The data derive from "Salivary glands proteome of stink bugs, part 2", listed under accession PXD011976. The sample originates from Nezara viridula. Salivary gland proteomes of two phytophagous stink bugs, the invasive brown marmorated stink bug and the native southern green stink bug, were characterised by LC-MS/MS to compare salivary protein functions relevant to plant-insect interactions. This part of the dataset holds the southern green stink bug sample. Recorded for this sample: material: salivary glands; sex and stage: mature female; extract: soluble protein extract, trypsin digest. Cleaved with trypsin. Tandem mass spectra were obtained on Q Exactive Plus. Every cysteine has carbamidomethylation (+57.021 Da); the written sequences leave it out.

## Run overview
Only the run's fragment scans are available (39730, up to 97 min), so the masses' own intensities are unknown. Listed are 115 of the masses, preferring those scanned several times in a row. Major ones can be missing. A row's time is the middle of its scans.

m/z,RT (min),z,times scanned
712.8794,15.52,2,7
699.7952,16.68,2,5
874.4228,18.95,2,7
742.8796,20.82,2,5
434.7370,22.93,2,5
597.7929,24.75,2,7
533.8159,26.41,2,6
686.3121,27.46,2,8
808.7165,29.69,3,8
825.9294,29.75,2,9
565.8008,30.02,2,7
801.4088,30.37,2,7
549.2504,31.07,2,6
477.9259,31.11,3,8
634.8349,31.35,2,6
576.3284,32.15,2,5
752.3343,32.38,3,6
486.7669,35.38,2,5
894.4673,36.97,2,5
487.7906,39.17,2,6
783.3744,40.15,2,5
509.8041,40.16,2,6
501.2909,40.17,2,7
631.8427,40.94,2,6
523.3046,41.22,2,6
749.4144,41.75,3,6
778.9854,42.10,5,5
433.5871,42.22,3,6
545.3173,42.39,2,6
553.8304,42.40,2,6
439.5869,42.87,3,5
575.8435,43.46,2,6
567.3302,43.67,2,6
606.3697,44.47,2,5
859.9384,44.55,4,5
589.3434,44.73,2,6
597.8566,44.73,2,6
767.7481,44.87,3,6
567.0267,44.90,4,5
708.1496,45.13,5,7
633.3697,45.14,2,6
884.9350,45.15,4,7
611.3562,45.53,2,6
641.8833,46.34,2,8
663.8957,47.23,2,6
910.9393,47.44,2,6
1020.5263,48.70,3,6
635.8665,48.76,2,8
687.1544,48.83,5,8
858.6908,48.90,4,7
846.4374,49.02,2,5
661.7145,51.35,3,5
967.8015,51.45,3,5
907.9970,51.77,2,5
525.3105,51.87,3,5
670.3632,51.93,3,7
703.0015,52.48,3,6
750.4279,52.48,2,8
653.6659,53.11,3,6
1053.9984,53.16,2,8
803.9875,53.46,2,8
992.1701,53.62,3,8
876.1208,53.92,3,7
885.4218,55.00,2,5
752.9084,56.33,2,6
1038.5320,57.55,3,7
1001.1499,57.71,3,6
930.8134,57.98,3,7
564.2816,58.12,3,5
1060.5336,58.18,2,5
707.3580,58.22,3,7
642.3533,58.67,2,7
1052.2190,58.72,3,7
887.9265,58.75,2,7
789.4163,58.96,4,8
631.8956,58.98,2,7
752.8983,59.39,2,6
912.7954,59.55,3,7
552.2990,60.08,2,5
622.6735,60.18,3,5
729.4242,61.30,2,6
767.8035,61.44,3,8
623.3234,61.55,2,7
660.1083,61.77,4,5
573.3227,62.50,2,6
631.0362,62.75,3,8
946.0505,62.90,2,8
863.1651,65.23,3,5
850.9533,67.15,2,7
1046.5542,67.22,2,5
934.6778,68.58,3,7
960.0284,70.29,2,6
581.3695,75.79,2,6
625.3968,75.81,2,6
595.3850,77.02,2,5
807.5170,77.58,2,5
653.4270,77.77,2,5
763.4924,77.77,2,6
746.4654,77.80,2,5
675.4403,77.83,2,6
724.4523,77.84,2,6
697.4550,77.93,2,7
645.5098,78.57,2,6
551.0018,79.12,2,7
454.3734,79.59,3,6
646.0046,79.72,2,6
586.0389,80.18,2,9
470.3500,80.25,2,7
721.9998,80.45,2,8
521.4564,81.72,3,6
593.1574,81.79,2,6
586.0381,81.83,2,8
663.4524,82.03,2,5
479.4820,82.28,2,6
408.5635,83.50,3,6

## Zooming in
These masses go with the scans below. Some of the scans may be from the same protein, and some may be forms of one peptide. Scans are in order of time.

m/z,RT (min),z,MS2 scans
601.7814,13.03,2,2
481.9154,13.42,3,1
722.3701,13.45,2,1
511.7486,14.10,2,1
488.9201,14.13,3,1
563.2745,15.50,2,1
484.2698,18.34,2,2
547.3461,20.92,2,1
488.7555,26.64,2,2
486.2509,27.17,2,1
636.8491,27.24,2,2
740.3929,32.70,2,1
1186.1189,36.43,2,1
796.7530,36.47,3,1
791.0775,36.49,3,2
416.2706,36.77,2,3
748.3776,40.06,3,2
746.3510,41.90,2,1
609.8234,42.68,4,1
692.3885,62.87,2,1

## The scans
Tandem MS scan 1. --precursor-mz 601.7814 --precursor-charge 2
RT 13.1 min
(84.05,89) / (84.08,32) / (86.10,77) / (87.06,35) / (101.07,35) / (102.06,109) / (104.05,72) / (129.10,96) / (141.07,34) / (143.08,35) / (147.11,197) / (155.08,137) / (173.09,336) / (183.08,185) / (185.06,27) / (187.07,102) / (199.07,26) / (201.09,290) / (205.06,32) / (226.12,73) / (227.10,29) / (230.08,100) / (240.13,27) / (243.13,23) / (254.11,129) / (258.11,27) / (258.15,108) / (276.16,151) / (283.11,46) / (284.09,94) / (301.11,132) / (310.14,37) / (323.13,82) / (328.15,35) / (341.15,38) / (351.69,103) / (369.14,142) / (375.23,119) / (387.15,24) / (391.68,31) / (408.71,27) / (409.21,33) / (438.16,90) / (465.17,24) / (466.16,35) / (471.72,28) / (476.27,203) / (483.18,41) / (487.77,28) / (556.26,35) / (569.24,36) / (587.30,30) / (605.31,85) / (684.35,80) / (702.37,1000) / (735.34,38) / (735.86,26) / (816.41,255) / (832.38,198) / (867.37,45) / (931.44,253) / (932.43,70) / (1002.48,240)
Candidates: {"EAADNPETVEK": 0.99}
From: 60S ribosomal protein L13 (NEZAVI_LOCUS3535, A0A9P0E5P8)
Fragment ions: {"84.05": "Imm-E-18", "84.08": "Imm-K-17", "87.06": "Imm-N", "102.06": "a1", "129.10": "y1-18", "143.08": "internal AA", "147.11": "y1", "173.09": "a2", "183.08": "b2-18", "187.07": "internal AD", "201.09": "b2", "227.10": "internal PE", "230.08": "internal DN", "254.11": "b3-18", "258.11": "internal AAD", "258.15": "y2-18", "276.16": "y2", "301.11": "internal ADN", "310.14": "internal PET-18", "323.13": "internal NPE-18", "328.15": "internal PET", "341.15": "internal NPE", "351.69": "y6^2", "369.14": "b4-18", "375.23": "y3", "387.15": "b4", "408.71": "y7^2", "476.27": "y4", "483.18": "b5-18", "556.26": "internal PETVE", "587.30": "y5-18", "605.31": "y5", "684.35": "y6-18", "702.37": "y6", "816.41": "y7", "931.44": "y8", "1002.48": "y9"}

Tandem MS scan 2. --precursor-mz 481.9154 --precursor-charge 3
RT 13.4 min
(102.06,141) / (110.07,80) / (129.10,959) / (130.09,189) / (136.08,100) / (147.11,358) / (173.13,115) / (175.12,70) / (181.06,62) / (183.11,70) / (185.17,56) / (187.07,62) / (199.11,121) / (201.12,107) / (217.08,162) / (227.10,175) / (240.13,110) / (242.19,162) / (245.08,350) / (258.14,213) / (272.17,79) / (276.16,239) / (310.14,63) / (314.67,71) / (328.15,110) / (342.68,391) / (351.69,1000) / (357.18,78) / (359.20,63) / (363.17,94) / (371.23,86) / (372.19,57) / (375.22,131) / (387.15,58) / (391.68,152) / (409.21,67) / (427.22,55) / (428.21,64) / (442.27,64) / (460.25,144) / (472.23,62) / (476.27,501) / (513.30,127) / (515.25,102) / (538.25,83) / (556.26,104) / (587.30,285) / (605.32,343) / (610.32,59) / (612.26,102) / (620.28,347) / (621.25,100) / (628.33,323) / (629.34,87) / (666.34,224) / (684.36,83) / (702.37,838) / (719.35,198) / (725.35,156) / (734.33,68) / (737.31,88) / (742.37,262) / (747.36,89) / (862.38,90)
Against scan 1, this peptide measures about 241.18 Da heavier. The peaks in common include scan 1's y1, y2, y3, y4, y5, y6 and y6^2. Shifted by that mass: that scan's b2 to 442.27 (b4 here), b4 to 628.33 (b6 here).
Candidates: {"LKEAADNPETVEK": 0.99}
From: 60S ribosomal protein L13 (NEZAVI_LOCUS3535, A0A9P0E5P8)
Fragment ions: {"102.06": "Imm-E", "129.10": "y1-18", "130.09": "y1-17", "147.11": "y1", "173.13": "internal TV-28", "183.11": "internal TV-18", "187.07": "internal AD", "199.11": "internal PE-28", "201.12": "internal TV", "227.10": "internal PE", "242.19": "b2", "258.14": "y2-18", "276.16": "y2", "310.14": "internal PET-18", "314.67": "b6^2", "328.15": "internal PET", "342.68": "y6-18^2", "351.69": "y6^2", "363.17": "b7-17^2", "371.23": "b3", "375.22": "y3", "387.15": "internal EAAD", "427.22": "internal PETV", "442.27": "b4", "476.27": "y4", "513.30": "b5", "556.26": "internal PETVE", "587.30": "y5-18", "605.32": "y5", "610.32": "b6-18", "628.33": "b6", "684.36": "y6-18", "702.37": "y6", "725.35": "b7-17", "742.37": "b7"}

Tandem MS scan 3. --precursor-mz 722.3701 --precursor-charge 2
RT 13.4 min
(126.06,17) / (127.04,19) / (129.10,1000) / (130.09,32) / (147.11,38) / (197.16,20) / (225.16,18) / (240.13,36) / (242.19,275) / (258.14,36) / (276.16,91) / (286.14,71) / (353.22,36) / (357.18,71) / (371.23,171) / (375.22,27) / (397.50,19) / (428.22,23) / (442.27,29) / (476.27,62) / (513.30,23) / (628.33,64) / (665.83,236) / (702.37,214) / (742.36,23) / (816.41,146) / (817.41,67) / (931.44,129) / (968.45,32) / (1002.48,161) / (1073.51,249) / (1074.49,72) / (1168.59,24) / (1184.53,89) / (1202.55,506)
Same neutral mass as scan 2, at another charge and at about the same time. The peaks in common include that scan's b4, b5, b6, y1, y2, y3, y4 and y6.
Candidates: {"LKEAADNPETVEK": 0.99}
From: 60S ribosomal protein L13 (NEZAVI_LOCUS3535, A0A9P0E5P8)
Fragment ions: {"129.10": "y1-18", "130.09": "y1-17", "147.11": "y1", "225.16": "b2-17", "242.19": "b2", "258.14": "y2-18", "276.16": "y2", "353.22": "b3-18", "371.23": "b3", "375.22": "y3", "442.27": "b4", "476.27": "y4", "513.30": "b5", "628.33": "b6", "665.83": "y12^2", "702.37": "y6", "816.41": "y7", "931.44": "y8", "1002.48": "y9", "1073.51": "y10", "1168.59": "b11", "1202.55": "y11"}

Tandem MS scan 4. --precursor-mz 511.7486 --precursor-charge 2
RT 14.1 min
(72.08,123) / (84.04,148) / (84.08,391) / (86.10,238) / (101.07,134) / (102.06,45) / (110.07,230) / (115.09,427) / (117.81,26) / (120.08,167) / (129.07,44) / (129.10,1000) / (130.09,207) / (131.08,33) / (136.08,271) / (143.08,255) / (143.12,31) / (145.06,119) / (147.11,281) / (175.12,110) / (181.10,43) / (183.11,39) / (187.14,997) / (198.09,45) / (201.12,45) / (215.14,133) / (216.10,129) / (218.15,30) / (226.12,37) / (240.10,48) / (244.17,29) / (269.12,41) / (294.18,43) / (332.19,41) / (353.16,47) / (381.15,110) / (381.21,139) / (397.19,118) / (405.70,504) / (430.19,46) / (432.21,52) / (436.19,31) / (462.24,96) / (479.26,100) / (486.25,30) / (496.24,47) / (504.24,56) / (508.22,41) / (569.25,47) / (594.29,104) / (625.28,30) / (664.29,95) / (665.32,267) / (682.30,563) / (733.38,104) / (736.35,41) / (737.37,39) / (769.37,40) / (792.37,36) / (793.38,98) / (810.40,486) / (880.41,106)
Candidates: {"AASGAADFNAK": 0.99}
From: Serine-threonine kinase receptor-associated protein (NEZAVI_LOCUS1786, A0A9P0E8Z8)
Fragment ions: {"84.08": "Imm-K-17", "115.09": "a2", "120.08": "Imm-F", "129.10": "y1-18", "130.09": "y1-17", "143.08": "b2", "147.11": "y1", "198.09": "internal ASG-18", "201.12": "y2-17", "216.10": "internal ASG", "218.15": "y2", "269.12": "b4-18", "332.19": "y3", "397.19": "y8^2", "479.26": "y4", "594.29": "y5", "665.32": "y6", "793.38": "y8", "880.41": "y9"}

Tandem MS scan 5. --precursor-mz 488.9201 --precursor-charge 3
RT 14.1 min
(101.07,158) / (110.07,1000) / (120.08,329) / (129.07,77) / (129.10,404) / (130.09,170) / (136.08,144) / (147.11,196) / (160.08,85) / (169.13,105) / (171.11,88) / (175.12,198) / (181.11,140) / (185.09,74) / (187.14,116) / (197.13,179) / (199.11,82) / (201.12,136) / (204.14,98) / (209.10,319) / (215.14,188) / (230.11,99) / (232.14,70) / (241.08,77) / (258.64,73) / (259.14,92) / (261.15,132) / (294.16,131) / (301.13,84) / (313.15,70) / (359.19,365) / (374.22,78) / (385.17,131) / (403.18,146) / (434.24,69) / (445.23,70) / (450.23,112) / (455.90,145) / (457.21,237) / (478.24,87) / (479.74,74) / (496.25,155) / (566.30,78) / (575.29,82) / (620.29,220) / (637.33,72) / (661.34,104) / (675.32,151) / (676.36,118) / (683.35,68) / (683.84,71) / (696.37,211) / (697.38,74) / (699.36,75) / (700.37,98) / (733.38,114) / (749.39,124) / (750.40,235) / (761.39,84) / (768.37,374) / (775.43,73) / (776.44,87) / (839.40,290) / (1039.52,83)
Candidates: {"VPTQANSASLHPDK": 0.99}
From: Serine-threonine kinase receptor-associated protein (NEZAVI_LOCUS1786, A0A9P0E8Z8)
Fragment ions: {"101.07": "Imm-Q", "110.07": "Imm-H", "129.10": "y1-18", "130.09": "y1-17", "147.11": "y1", "169.13": "a2", "197.13": "b2", "359.19": "y3", "455.90": "y13^3", "478.24": "y4-18", "496.25": "y4", "575.29": "y11-18^2", "683.35": "y13^2", "683.84": "y13^2 isotope", "696.37": "y6", "749.39": "y7-18", "839.40": "b9-17", "1039.52": "y10"}

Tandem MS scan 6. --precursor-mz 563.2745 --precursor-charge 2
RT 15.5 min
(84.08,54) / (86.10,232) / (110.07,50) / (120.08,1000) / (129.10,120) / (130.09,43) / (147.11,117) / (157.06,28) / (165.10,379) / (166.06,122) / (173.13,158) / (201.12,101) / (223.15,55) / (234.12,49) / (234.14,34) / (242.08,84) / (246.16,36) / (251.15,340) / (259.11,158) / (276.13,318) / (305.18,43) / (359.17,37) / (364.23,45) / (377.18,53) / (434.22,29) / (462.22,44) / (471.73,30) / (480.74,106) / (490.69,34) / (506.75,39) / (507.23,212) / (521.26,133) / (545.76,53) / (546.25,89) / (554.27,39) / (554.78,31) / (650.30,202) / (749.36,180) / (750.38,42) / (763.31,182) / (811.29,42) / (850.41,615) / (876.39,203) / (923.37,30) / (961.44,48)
Candidates: {"FQTVESEASK": 0.99}
From: Mitochondrial import inner membrane translocase subunit TIM44 (NEZAVI_LOCUS121, A0A9P0DYM1)
Fragment ions: {"84.08": "Imm-K-17", "120.08": "Imm-F", "129.10": "y1-18", "130.09": "y1-17", "147.11": "y1", "173.13": "internal TV-28", "201.12": "internal TV", "234.14": "y2", "259.11": "b2-17", "276.13": "b2", "305.18": "y3", "359.17": "b3-18", "377.18": "b3", "434.22": "y4", "480.74": "y9-18^2", "521.26": "y5", "554.27": "precursor-18^2", "650.30": "y6", "749.36": "y7", "850.41": "y8", "961.44": "b9-18"}

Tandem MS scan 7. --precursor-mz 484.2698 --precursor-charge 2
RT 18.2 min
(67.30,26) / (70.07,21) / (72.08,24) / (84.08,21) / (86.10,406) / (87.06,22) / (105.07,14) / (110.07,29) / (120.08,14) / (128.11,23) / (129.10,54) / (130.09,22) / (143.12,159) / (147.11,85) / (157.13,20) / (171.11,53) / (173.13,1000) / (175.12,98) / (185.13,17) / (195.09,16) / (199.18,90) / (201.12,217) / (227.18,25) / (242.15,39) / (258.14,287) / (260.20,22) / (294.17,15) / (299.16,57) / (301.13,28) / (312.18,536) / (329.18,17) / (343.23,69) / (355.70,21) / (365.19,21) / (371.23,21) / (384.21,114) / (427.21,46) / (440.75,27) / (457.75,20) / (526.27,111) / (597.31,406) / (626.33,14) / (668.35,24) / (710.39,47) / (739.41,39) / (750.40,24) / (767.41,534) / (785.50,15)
Candidates: {"SIGIAVDHR": 0.99}
From: 60S ribosomal protein L13 (NEZAVI_LOCUS3535, A0A9P0E5P8)
Fragment ions: {"72.08": "Imm-V", "86.10": "Imm-L/I", "110.07": "Imm-H", "143.12": "internal IG-28", "157.13": "internal IA-28", "171.11": "internal IG", "173.13": "a2", "175.12": "y1", "185.13": "internal IA", "201.12": "b2", "242.15": "internal GIA", "258.14": "b3", "294.17": "y2-18", "299.16": "y5^2", "312.18": "y2", "343.23": "a4", "355.70": "y6^2", "371.23": "b4", "384.21": "y7^2", "427.21": "y3", "440.75": "y8^2", "526.27": "y4", "597.31": "y5", "710.39": "y6", "767.41": "y7"}

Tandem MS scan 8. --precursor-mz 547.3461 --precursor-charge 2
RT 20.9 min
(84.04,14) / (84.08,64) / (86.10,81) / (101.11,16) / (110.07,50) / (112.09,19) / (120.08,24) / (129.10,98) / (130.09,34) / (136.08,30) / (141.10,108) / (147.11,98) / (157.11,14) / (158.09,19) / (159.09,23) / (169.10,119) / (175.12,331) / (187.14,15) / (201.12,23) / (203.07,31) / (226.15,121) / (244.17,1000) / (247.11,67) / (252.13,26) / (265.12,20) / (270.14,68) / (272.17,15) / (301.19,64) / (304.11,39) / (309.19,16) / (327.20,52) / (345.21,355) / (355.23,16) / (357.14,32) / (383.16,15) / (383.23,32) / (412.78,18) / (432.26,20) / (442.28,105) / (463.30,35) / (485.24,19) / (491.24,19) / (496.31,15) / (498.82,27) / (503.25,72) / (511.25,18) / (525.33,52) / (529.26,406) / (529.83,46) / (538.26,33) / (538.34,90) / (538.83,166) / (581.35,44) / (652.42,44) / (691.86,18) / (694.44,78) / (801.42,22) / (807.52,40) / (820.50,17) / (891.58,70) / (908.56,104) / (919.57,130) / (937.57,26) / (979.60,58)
Candidates: {"PATLLRPAVR": 0.99}
From: 60S ribosomal protein L13 (NEZAVI_LOCUS3535, A0A9P0E5P8)
Fragment ions: {"86.10": "Imm-L/I", "112.09": "Imm-R-17", "141.10": "a2", "157.11": "y1-18", "158.09": "y1-17", "169.10": "b2", "175.12": "y1", "252.13": "b3-18", "270.14": "b3", "355.23": "a4", "383.23": "b4", "412.78": "y7^2", "442.28": "y4", "463.30": "y8^2", "496.31": "b5", "498.82": "y9^2", "538.34": "precursor-18^2", "538.83": "precursor-17^2", "581.35": "y5-17", "652.42": "b6", "694.44": "y6-17", "807.52": "y7-17", "820.50": "b8", "891.58": "a9", "908.56": "y8-17", "919.57": "b9", "979.60": "y9-17"}

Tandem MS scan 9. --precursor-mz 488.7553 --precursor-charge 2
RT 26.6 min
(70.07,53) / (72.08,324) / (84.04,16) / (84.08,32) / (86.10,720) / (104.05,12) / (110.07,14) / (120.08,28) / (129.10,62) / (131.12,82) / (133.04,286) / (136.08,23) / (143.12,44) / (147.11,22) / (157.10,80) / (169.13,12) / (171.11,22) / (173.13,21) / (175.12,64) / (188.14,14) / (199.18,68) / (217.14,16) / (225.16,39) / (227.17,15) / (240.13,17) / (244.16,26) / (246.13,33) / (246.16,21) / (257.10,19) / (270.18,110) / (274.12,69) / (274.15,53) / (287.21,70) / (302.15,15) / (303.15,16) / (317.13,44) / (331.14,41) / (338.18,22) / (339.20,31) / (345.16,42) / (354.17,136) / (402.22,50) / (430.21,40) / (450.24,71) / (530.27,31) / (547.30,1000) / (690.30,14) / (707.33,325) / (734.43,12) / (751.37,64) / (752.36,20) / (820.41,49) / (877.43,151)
Candidates: {"VGLCPGFAR": 0.99}
From: 60S ribosomal protein L13 (NEZAVI_LOCUS3535, A0A9P0E5P8)
Fragment ions: {"70.07": "Imm-P", "72.08": "Imm-V", "86.10": "Imm-L/I", "120.08": "Imm-F", "129.10": "a2", "133.04": "Imm-C(cam)", "143.12": "internal GL-28", "157.10": "b2", "171.11": "internal GL", "175.12": "y1", "246.13": "internal LC-28", "246.16": "y2", "270.18": "b3", "274.12": "internal LC", "274.15": "y5^2", "302.15": "internal PGF", "331.14": "internal GLC", "354.17": "y6^2", "402.22": "a4", "430.21": "b4", "450.24": "y4", "530.27": "y5-17", "547.30": "y5", "690.30": "y6-17", "707.33": "y6", "820.41": "y7", "877.43": "y8"}

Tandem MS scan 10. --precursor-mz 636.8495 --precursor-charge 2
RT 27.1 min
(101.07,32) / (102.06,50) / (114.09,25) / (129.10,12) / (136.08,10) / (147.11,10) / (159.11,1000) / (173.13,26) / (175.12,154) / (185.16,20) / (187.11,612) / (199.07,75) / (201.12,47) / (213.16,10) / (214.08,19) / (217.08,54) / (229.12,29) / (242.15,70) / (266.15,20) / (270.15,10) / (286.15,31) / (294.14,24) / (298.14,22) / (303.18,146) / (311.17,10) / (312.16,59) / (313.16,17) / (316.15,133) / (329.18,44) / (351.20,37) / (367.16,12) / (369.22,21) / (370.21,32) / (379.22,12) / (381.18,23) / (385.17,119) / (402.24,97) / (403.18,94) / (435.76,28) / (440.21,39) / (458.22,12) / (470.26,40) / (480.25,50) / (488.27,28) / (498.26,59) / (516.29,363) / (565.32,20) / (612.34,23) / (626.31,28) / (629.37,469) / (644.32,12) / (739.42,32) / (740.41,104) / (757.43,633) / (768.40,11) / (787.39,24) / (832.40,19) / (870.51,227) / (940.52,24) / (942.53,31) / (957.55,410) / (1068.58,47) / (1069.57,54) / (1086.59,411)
Candidates: {"SVESLQLNVQR": 0.99}
From: 60S ribosomal protein L13 (NEZAVI_LOCUS3535, A0A9P0E5P8)
Fragment ions: {"101.07": "Imm-Q", "102.06": "Imm-E", "159.11": "a2", "173.13": "internal SL-28", "175.12": "y1", "187.11": "b2", "199.07": "internal ES-18", "201.12": "internal SL", "217.08": "internal ES", "229.12": "internal VE", "242.15": "internal LQ", "286.15": "y2-17", "298.14": "b3-18", "303.18": "y2", "311.17": "internal SLQ-18", "316.15": "b3", "329.18": "internal SLQ", "379.22": "y6^2", "385.17": "b4-18", "402.24": "y3", "403.18": "b4", "435.76": "y7^2", "458.22": "internal ESLQ", "498.26": "b5-18", "516.29": "y4", "612.34": "y5-17", "626.31": "b6-18", "629.37": "y5", "644.32": "b6", "740.41": "y6-17", "757.43": "y6", "870.51": "y7", "940.52": "y8-17", "957.55": "y8", "1068.58": "y9-18", "1069.57": "y9-18 isotope", "1086.59": "y9"}

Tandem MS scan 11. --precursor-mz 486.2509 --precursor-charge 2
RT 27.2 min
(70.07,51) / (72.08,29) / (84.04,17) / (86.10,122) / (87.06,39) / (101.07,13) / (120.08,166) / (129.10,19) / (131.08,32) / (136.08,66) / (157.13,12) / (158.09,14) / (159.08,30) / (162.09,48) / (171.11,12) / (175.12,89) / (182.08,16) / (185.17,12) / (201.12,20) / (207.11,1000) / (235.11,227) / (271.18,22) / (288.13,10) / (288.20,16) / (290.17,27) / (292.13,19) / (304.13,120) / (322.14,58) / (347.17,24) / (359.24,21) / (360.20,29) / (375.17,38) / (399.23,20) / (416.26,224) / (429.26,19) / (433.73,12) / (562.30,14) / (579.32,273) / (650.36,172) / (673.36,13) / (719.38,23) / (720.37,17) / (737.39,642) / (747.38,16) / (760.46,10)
Candidates: {"SFSAYGALR": 0.99}
From: 60S ribosomal protein L13 (NEZAVI_LOCUS3535, A0A9P0E5P8)
Fragment ions: {"86.10": "Imm-L/I", "120.08": "Imm-F", "131.08": "internal SA-28", "136.08": "Imm-Y", "158.09": "y1-17", "159.08": "internal SA", "175.12": "y1", "207.11": "a2", "235.11": "b2", "271.18": "y2-17", "288.20": "y2", "290.17": "y5^2", "292.13": "internal AYG", "304.13": "b3-18", "322.14": "b3", "359.24": "y3", "360.20": "y7-18^2", "375.17": "b4-18", "399.23": "y4-17", "416.26": "y4", "433.73": "y8-18^2", "562.30": "y5-17", "579.32": "y5", "650.36": "y6", "719.38": "y7-18", "737.39": "y7"}

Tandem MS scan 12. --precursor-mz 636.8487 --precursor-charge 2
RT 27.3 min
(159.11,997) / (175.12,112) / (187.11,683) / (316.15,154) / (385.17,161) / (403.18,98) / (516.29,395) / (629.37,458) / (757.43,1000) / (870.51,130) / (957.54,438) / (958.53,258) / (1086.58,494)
The same precursor as scan 10 and at about the same time. Recurring here: scan 10's b4, y1, y4, y5, y6, y7, y8 and y9.
Candidates: {"SVESLQLNVQR": 0.99}
From: 60S ribosomal protein L13 (NEZAVI_LOCUS3535, A0A9P0E5P8)
Fragment ions: {"159.11": "a2", "175.12": "y1", "187.11": "b2", "316.15": "b3", "385.17": "b4-18", "403.18": "b4", "516.29": "y4", "629.37": "y5", "757.43": "y6", "870.51": "y7", "957.54": "y8", "1086.58": "y9"}

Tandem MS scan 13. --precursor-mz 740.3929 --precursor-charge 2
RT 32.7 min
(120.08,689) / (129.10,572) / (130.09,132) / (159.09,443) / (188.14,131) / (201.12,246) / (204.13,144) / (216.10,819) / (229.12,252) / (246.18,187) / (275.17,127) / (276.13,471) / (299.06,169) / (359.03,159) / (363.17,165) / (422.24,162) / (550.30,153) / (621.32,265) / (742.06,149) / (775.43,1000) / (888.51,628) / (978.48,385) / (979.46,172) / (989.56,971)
Candidates: {"SGAFQTISQTAAAVK": 0.90}
From: Mitochondrial import inner membrane translocase subunit TIM44 (NEZAVI_LOCUS121, A0A9P0DYM1)
Fragment ions: {"120.08": "Imm-F", "129.10": "y1-18", "130.09": "y1-17", "201.12": "internal IS", "216.10": "b3", "246.18": "y2", "276.13": "internal FQ", "363.17": "b4", "550.30": "y11-18^2", "775.43": "y8", "888.51": "y9", "989.56": "y10"}

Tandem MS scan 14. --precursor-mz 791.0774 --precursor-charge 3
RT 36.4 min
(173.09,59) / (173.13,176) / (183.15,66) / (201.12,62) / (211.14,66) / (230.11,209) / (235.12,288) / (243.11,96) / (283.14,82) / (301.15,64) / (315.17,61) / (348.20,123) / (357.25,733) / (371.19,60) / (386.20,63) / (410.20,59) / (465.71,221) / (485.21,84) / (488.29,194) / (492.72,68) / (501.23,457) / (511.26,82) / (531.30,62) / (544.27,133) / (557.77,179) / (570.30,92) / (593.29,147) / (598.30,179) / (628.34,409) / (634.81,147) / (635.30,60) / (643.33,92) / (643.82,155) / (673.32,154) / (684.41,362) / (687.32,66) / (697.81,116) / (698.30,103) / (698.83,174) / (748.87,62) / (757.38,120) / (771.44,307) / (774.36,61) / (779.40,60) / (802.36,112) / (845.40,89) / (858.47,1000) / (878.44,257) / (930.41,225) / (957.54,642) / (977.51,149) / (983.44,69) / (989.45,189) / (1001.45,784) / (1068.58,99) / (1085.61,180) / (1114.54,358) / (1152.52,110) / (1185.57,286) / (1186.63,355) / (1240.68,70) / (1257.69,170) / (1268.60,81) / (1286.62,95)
Candidates: {"KGEASAEEQALATQVSSPVMPIK": 0.99}
From: 60S ribosomal protein L13 (NEZAVI_LOCUS3535, A0A9P0E5P8)
Fragment ions: {"173.09": "internal AT", "183.15": "internal PI-28", "211.14": "internal PI", "230.11": "internal TQ", "283.14": "internal ATQ-18", "301.15": "internal ATQ", "315.17": "b3", "357.25": "y3", "371.19": "internal VSSP", "386.20": "b4", "465.71": "b9^2", "488.29": "y4", "492.72": "b10-17^2", "501.23": "b10^2", "544.27": "b6", "557.77": "b11^2", "593.29": "b12^2", "634.81": "b13-18^2", "635.30": "b13-17^2", "643.82": "b13^2", "673.32": "b7", "684.41": "y6", "698.83": "b14-18^2", "748.87": "b15-17^2", "757.38": "b15^2", "771.44": "y7", "802.36": "b8", "858.47": "y8", "930.41": "b9", "957.54": "y9", "983.44": "b10-18", "1001.45": "b10", "1068.58": "y10-17", "1085.61": "y10", "1114.54": "b11", "1185.57": "b12", "1257.69": "y12", "1268.60": "b13-18", "1286.62": "b13"}

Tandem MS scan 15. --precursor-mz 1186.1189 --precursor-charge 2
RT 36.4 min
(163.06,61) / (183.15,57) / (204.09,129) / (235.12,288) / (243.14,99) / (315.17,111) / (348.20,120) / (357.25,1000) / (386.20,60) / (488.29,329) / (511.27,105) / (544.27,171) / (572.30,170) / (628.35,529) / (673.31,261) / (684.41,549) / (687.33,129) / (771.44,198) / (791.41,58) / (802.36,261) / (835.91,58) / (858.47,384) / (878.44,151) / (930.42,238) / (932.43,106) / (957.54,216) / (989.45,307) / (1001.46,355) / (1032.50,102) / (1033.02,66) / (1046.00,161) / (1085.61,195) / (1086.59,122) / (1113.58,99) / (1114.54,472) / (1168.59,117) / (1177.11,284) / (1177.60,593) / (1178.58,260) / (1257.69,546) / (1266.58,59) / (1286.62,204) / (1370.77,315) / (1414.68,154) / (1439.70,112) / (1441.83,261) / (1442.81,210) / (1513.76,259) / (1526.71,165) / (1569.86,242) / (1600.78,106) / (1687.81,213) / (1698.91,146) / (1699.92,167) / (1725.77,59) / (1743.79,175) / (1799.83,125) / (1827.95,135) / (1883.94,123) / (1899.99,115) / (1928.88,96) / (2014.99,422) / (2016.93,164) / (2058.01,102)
The same neutral mass as scan 14, in a different charge state and at about the same time. Recurring here: scan 14's y3, y4, y6, y7, y8, y9, y10 and y12.
Candidates: {"KGEASAEEQALATQVSSPVMPIK": 0.90}
From: 60S ribosomal protein L13 (NEZAVI_LOCUS3535, A0A9P0E5P8)
Fragment ions: {"315.17": "b3", "357.25": "y3", "386.20": "b4", "488.29": "y4", "544.27": "b6", "673.31": "b7", "684.41": "y6", "771.44": "y7", "802.36": "b8", "858.47": "y8", "930.42": "b9", "957.54": "y9", "1001.46": "b10", "1085.61": "y10", "1114.54": "b11", "1177.11": "precursor-18^2", "1177.60": "precursor-17^2", "1257.69": "y12", "1286.62": "b13", "1370.77": "y13", "1414.68": "b14", "1513.76": "b15", "1569.86": "y15", "1600.78": "b16", "1687.81": "b17", "1698.91": "y16", "1699.92": "y16 isotope", "1827.95": "y17", "1883.94": "b19", "2014.99": "b20"}

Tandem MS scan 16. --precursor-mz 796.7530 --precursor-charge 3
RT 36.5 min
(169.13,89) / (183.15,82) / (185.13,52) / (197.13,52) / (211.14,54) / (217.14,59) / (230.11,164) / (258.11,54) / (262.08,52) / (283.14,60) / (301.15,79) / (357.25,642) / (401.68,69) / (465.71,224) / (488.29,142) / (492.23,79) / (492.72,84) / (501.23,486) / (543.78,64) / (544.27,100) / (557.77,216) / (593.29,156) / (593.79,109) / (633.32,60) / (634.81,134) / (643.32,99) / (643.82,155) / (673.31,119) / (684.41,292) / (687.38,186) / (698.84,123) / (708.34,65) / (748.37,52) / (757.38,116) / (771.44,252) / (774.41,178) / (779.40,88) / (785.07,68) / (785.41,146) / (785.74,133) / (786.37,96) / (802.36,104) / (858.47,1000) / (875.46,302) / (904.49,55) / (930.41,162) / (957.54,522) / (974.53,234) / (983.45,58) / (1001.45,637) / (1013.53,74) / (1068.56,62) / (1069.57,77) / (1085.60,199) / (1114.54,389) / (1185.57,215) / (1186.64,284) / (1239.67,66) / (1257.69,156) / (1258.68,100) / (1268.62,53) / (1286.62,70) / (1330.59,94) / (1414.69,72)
Candidates: {"KGEASAEEQALATQVSSPVM(+15.99)PIK with an M+1 precursor": 0.75, "KGEASAEEQALATQVSSP(+15.99)VMPIK with an M+1 precursor": 0.15}
From: 60S ribosomal protein L13 (NEZAVI_LOCUS3535, A0A9P0E5P8)
Fragment ions for the leading candidate: {"169.13": "internal PV-28", "183.15": "internal PI-28", "185.13": "internal AL", "197.13": "internal PV", "211.14": "internal PI", "230.11": "internal TQ", "258.11": "internal EQ", "283.14": "internal ATQ-18", "301.15": "internal ATQ", "357.25": "y3", "401.68": "b8^2", "465.71": "b9^2", "492.23": "b10-18^2", "492.72": "b10-18^2 isotope", "501.23": "b10^2", "544.27": "b6", "557.77": "b11^2", "593.29": "b12^2", "634.81": "b13-18^2", "643.82": "b13^2", "673.31": "b7", "698.84": "b14-18^2", "748.37": "b15-18^2", "757.38": "b15^2", "802.36": "b8", "930.41": "b9", "983.45": "b10-18", "1001.45": "b10", "1114.54": "b11", "1185.57": "b12", "1268.62": "b13-18", "1286.62": "b13", "1414.69": "b14"}

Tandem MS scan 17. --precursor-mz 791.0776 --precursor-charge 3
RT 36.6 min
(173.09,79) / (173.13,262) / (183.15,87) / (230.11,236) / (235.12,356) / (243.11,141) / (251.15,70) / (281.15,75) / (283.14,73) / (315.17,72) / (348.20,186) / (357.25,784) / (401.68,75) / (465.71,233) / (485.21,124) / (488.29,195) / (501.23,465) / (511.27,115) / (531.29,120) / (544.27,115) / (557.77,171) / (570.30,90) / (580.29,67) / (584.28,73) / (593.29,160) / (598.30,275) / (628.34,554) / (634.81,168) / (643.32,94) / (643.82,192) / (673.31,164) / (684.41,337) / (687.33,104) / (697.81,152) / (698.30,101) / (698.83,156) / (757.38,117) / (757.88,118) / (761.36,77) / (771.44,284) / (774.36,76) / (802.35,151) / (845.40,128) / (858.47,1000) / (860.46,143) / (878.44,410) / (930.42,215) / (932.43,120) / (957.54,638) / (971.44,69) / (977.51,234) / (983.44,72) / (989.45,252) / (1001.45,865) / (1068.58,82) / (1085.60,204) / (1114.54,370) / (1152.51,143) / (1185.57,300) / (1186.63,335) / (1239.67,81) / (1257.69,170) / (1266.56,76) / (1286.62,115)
The same precursor as scan 14 and at about the same time. Shared peaks include that scan's y3, y4, y6, y7, y8, y9, y10 and y12.
Candidates: {"KGEASAEEQALATQVSSPVMPIK": 0.99}
From: 60S ribosomal protein L13 (NEZAVI_LOCUS3535, A0A9P0E5P8)
Fragment ions: {"173.09": "internal AT", "230.11": "internal TQ", "315.17": "b3", "357.25": "y3", "401.68": "b8^2", "465.71": "b9^2", "488.29": "y4", "501.23": "b10^2", "544.27": "b6", "557.77": "b11^2", "584.28": "b12-18^2", "593.29": "b12^2", "634.81": "b13-18^2", "643.82": "b13^2", "673.31": "b7", "684.41": "y6", "698.83": "b14-18^2", "757.38": "b15^2", "757.88": "b15^2 isotope", "771.44": "y7", "774.36": "a8", "802.35": "b8", "858.47": "y8", "930.42": "b9", "957.54": "y9", "983.44": "b10-18", "1001.45": "b10", "1068.58": "y10-17", "1085.60": "y10", "1114.54": "b11", "1185.57": "b12", "1239.67": "y12-18", "1257.69": "y12", "1286.62": "b13"}

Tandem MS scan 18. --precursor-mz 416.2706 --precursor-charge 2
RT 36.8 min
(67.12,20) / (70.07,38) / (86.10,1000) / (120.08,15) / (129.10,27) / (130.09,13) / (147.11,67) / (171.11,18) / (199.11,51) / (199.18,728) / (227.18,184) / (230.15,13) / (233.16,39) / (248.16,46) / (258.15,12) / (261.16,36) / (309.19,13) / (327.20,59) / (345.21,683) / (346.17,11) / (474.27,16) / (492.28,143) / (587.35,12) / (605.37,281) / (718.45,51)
Candidates: {"LILFPTK": 0.99}
From: 60S ribosomal protein L13 (NEZAVI_LOCUS3535, A0A9P0E5P8)
Fragment ions: {"70.07": "Imm-P", "86.10": "Imm-L/I", "120.08": "Imm-F", "129.10": "y1-18", "130.09": "y1-17", "147.11": "y1", "171.11": "internal PT-28", "199.11": "internal PT", "199.18": "a2", "227.18": "b2", "230.15": "y2-18", "233.16": "internal LF-28", "248.16": "y2", "261.16": "internal LF", "327.20": "y3-18", "345.21": "y3", "346.17": "internal FPT", "474.27": "y4-18", "492.28": "y4", "587.35": "y5-18", "605.37": "y5", "718.45": "y6"}

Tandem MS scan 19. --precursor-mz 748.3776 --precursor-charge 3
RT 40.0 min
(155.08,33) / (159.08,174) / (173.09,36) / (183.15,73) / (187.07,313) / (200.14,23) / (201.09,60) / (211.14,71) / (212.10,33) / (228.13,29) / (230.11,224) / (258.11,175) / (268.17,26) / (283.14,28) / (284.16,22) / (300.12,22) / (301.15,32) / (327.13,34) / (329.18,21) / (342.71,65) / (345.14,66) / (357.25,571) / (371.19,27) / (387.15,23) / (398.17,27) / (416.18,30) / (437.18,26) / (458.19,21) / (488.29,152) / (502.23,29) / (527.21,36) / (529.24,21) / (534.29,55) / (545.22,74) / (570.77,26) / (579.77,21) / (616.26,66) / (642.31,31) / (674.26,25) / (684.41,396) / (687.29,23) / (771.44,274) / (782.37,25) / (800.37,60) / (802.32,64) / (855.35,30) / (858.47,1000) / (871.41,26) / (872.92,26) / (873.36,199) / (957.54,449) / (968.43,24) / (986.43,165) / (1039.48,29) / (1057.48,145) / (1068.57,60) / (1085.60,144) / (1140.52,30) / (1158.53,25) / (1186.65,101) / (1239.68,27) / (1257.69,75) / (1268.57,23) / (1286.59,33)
Compared with scan 14, this peptide measures about 128.10 Da lighter. Shared peaks include that scan's y3, y4, y6, y7, y8, y9, y10 and y12. Moved by the same mass: scan 14's b3 to 187.07 (b2 here), b4 to 258.11 (b3 here), b6 to 416.18 (b5 here), b7 to 545.22 (b6 here), b8 to 674.26 (b7 here).
Candidates: {"GEASAEEQALATQVSSPVMPIK": 0.99}
From: 60S ribosomal protein L13 (NEZAVI_LOCUS3535, A0A9P0E5P8)
Fragment ions: {"155.08": "internal AT-18", "159.08": "a2", "173.09": "internal AT", "183.15": "internal PI-28", "187.07": "b2", "200.14": "internal QV-28", "201.09": "internal EA", "211.14": "internal PI", "228.13": "internal QV", "230.11": "a3", "258.11": "b3", "283.14": "internal ATQ-18", "301.15": "internal ATQ", "327.13": "b4-18", "329.18": "internal TQV", "342.71": "y6^2", "345.14": "b4", "357.25": "y3", "371.19": "internal VSSP", "387.15": "internal EEQ", "398.17": "b5-18", "416.18": "b5", "458.19": "internal AEEQ", "488.29": "y4", "527.21": "b6-18", "534.29": "y10-18^2", "545.22": "b6", "674.26": "b7", "684.41": "y6", "771.44": "y7", "802.32": "b8", "855.35": "b9-18", "858.47": "y8", "873.36": "b9", "957.54": "y9", "968.43": "b10-18", "986.43": "b10", "1039.48": "b11-18", "1057.48": "b11", "1068.57": "y10-17", "1085.60": "y10", "1140.52": "b12-18", "1158.53": "b12", "1186.65": "y11", "1239.68": "y12-18", "1257.69": "y12", "1268.57": "b13-18", "1286.59": "b13"}

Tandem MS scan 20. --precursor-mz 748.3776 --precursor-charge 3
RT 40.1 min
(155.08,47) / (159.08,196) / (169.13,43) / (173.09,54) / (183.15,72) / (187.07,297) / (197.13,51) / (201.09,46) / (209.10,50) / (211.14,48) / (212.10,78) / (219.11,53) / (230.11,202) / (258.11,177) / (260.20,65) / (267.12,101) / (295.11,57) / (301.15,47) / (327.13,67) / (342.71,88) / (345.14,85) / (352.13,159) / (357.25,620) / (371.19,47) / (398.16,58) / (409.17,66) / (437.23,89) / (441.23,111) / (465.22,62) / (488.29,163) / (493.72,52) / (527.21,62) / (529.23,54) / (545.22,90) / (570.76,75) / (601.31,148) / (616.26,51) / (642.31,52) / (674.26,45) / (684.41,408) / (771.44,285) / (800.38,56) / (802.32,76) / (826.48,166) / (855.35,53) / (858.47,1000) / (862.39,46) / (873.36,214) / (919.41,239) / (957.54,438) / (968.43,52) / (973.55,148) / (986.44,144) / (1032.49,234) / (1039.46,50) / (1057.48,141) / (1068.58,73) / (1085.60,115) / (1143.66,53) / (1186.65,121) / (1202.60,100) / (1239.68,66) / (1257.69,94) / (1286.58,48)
Same precursor as scan 19 and at about the same time. Shared peaks include that scan's y6, y6^2, y7, y8, y9, y10, y11 and y12.
Candidates: {"GEASAEEQALATQVSSPVMPIK": 0.99}
From: 60S ribosomal protein L13 (NEZAVI_LOCUS3535, A0A9P0E5P8)
Fragment ions: {"155.08": "internal AT-18", "159.08": "a2", "169.13": "internal PV-28", "173.09": "internal AT", "183.15": "internal PI-28", "187.07": "b2", "197.13": "internal PV", "201.09": "internal EA", "211.14": "internal PI", "230.11": "a3", "258.11": "b3", "260.20": "y2", "301.15": "internal ATQ", "327.13": "b4-18", "342.71": "y6^2", "345.14": "b4", "357.25": "y3", "371.19": "internal VSSP", "488.29": "y4", "527.21": "b6-18", "545.22": "b6", "674.26": "b7", "684.41": "y6", "771.44": "y7", "802.32": "b8", "855.35": "b9-18", "858.47": "y8", "873.36": "b9", "957.54": "y9", "968.43": "b10-18", "986.44": "b10", "1039.46": "b11-18", "1057.48": "b11", "1068.58": "y10-17", "1085.60": "y10", "1186.65": "y11", "1239.68": "y12-18", "1257.69": "y12", "1286.58": "b13"}

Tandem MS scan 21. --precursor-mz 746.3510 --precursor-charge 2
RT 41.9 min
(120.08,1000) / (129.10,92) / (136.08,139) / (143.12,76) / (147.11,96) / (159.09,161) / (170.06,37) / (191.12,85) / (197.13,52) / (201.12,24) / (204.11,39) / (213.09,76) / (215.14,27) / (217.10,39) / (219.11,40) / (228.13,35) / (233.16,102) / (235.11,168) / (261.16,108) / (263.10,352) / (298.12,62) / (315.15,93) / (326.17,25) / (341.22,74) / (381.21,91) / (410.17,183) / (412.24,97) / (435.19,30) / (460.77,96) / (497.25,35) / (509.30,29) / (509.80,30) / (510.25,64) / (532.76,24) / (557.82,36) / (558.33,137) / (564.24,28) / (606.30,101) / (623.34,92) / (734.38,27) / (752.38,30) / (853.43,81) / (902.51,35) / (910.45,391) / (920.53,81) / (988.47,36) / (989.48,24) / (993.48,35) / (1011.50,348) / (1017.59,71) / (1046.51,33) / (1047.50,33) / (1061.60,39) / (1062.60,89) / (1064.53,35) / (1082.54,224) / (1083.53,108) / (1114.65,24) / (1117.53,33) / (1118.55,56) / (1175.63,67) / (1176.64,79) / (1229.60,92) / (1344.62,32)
Candidates: {"FDFATGTEIESFK": 0.99}
From: Serine-threonine kinase receptor-associated protein (NEZAVI_LOCUS1786, A0A9P0E8Z8)
Fragment ions: {"120.08": "Imm-F", "129.10": "y1-18", "147.11": "y1", "191.12": "internal FA-28", "219.11": "internal FA", "235.11": "a2", "263.10": "b2", "381.21": "y3", "410.17": "b3", "497.25": "y9-18^2", "510.25": "y4", "532.76": "y10-18^2", "564.24": "b5-18", "606.30": "y11-18^2", "623.34": "y5", "752.38": "y6", "853.43": "y7", "910.45": "y8", "993.48": "y9-18", "1011.50": "y9", "1064.53": "y10-18", "1082.54": "y10", "1229.60": "y11", "1344.62": "y12"}

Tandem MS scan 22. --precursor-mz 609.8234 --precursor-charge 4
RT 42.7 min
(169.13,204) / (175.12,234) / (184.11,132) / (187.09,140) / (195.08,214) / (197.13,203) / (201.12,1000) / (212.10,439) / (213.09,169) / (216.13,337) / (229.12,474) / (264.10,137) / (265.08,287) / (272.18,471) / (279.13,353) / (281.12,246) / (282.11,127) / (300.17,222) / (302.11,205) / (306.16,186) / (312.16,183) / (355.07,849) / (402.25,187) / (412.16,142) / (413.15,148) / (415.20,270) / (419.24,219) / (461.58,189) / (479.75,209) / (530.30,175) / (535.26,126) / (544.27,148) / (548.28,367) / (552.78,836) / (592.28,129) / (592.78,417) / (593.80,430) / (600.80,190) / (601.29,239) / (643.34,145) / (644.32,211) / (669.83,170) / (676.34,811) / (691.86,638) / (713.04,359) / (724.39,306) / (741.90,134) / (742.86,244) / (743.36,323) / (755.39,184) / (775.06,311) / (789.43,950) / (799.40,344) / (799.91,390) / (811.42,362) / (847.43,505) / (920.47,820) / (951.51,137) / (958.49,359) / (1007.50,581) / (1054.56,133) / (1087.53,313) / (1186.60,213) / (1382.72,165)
Candidates: {"IWDLSKPDVPVVEFSGHQGGIR": 0.99}
From: Serine-threonine kinase receptor-associated protein (NEZAVI_LOCUS1786, A0A9P0E8Z8)
Fragment ions: {"175.12": "y1", "272.18": "a2", "300.17": "b2", "312.16": "internal PDV", "402.25": "y4", "415.20": "b3", "461.58": "y13^3", "479.75": "y9^2", "530.30": "y5", "535.26": "y10-18^2", "544.27": "y10^2", "593.80": "y11^2", "643.34": "y12^2", "691.86": "y13^2", "713.04": "y20^3", "724.39": "y7", "775.06": "y21^3", "811.42": "y8", "847.43": "y16^2", "958.49": "y9", "1054.56": "b9", "1087.53": "y10", "1186.60": "y11", "1382.72": "y13"}

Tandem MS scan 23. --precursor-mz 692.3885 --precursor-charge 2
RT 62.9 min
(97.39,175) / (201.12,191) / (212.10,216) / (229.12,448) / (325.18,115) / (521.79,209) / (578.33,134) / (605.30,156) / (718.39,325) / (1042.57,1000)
Candidates: {"DIIPNILEAMVR": 0.90}
From: Mitochondrial import inner membrane translocase subunit TIM44 (NEZAVI_LOCUS121, A0A9P0DYM1)
Fragment ions: {"201.12": "a2", "212.10": "internal PN", "229.12": "b2", "325.18": "internal IPN", "521.79": "y9^2", "578.33": "y10^2", "605.30": "y5", "718.39": "y6", "1042.57": "y9"}

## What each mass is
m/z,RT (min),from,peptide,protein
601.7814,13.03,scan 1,EAADNPETVEK,60S ribosomal protein L13 (A0A9P0E5P8)
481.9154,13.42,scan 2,LKEAADNPETVEK,60S ribosomal protein L13 (A0A9P0E5P8)
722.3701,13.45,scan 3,LKEAADNPETVEK,60S ribosomal protein L13 (A0A9P0E5P8)
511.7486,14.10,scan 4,AASGAADFNAK,Serine-threonine kinase receptor-associated protein (A0A9P0E8Z8)
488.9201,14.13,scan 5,VPTQANSASLHPDK,Serine-threonine kinase receptor-associated protein (A0A9P0E8Z8)
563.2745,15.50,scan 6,FQTVESEASK,Mitochondrial import inner membrane translocase subunit TIM44 (A0A9P0DYM1)
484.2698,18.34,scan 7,SIGIAVDHR,60S ribosomal protein L13 (A0A9P0E5P8)
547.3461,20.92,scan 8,PATLLRPAVR,60S ribosomal protein L13 (A0A9P0E5P8)
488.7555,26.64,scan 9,VGLCPGFAR,60S ribosomal protein L13 (A0A9P0E5P8)
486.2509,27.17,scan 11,SFSAYGALR,60S ribosomal protein L13 (A0A9P0E5P8)
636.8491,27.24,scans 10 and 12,SVESLQLNVQR,60S ribosomal protein L13 (A0A9P0E5P8)
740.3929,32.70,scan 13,SGAFQTISQTAAAVK,Mitochondrial import inner membrane translocase subunit TIM44 (A0A9P0DYM1)
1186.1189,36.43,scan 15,KGEASAEEQALATQVSSPVMPIK,60S ribosomal protein L13 (A0A9P0E5P8)
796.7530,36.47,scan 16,KGEASAEEQALATQVSSPVM(+15.99)PIK with an M+1 precursor (site uncertain),60S ribosomal protein L13 (A0A9P0E5P8)
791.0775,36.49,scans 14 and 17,KGEASAEEQALATQVSSPVMPIK,60S ribosomal protein L13 (A0A9P0E5P8)
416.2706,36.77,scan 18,LILFPTK,60S ribosomal protein L13 (A0A9P0E5P8)
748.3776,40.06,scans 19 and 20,GEASAEEQALATQVSSPVMPIK,60S ribosomal protein L13 (A0A9P0E5P8)
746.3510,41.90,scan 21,FDFATGTEIESFK,Serine-threonine kinase receptor-associated protein (A0A9P0E8Z8)
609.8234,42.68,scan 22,IWDLSKPDVPVVEFSGHQGGIR,Serine-threonine kinase receptor-associated protein (A0A9P0E8Z8)
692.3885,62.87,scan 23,DIIPNILEAMVR,Mitochondrial import inner membrane translocase subunit TIM44 (A0A9P0DYM1)

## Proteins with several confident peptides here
- Scans 1, 2, 3, 7, 8, 9, 10, 11, 12, 14, 15, 16, 17, 18, 19 and 20: 10 peptides of 60S ribosomal protein L13 (NEZAVI_LOCUS3535, A0A9P0E5P8). These scans cover residues 50-59, 83-100, 105-115, 123-129, 136-158, 175-183 and 199-211 of its 221 residues.
- Scans 4, 5, 21 and 22: 4 peptides of Serine-threonine kinase receptor-associated protein (NEZAVI_LOCUS1786, A0A9P0E8Z8). These scans cover residues 75-85, 127-148, 224-237 and 252-264 of its 329 residues.
- Scans 6, 13 and 23: 3 peptides of Mitochondrial import inner membrane translocase subunit TIM44 (NEZAVI_LOCUS121, A0A9P0DYM1). These scans cover residues 94-103, 163-177 and 307-318 of its 437 residues.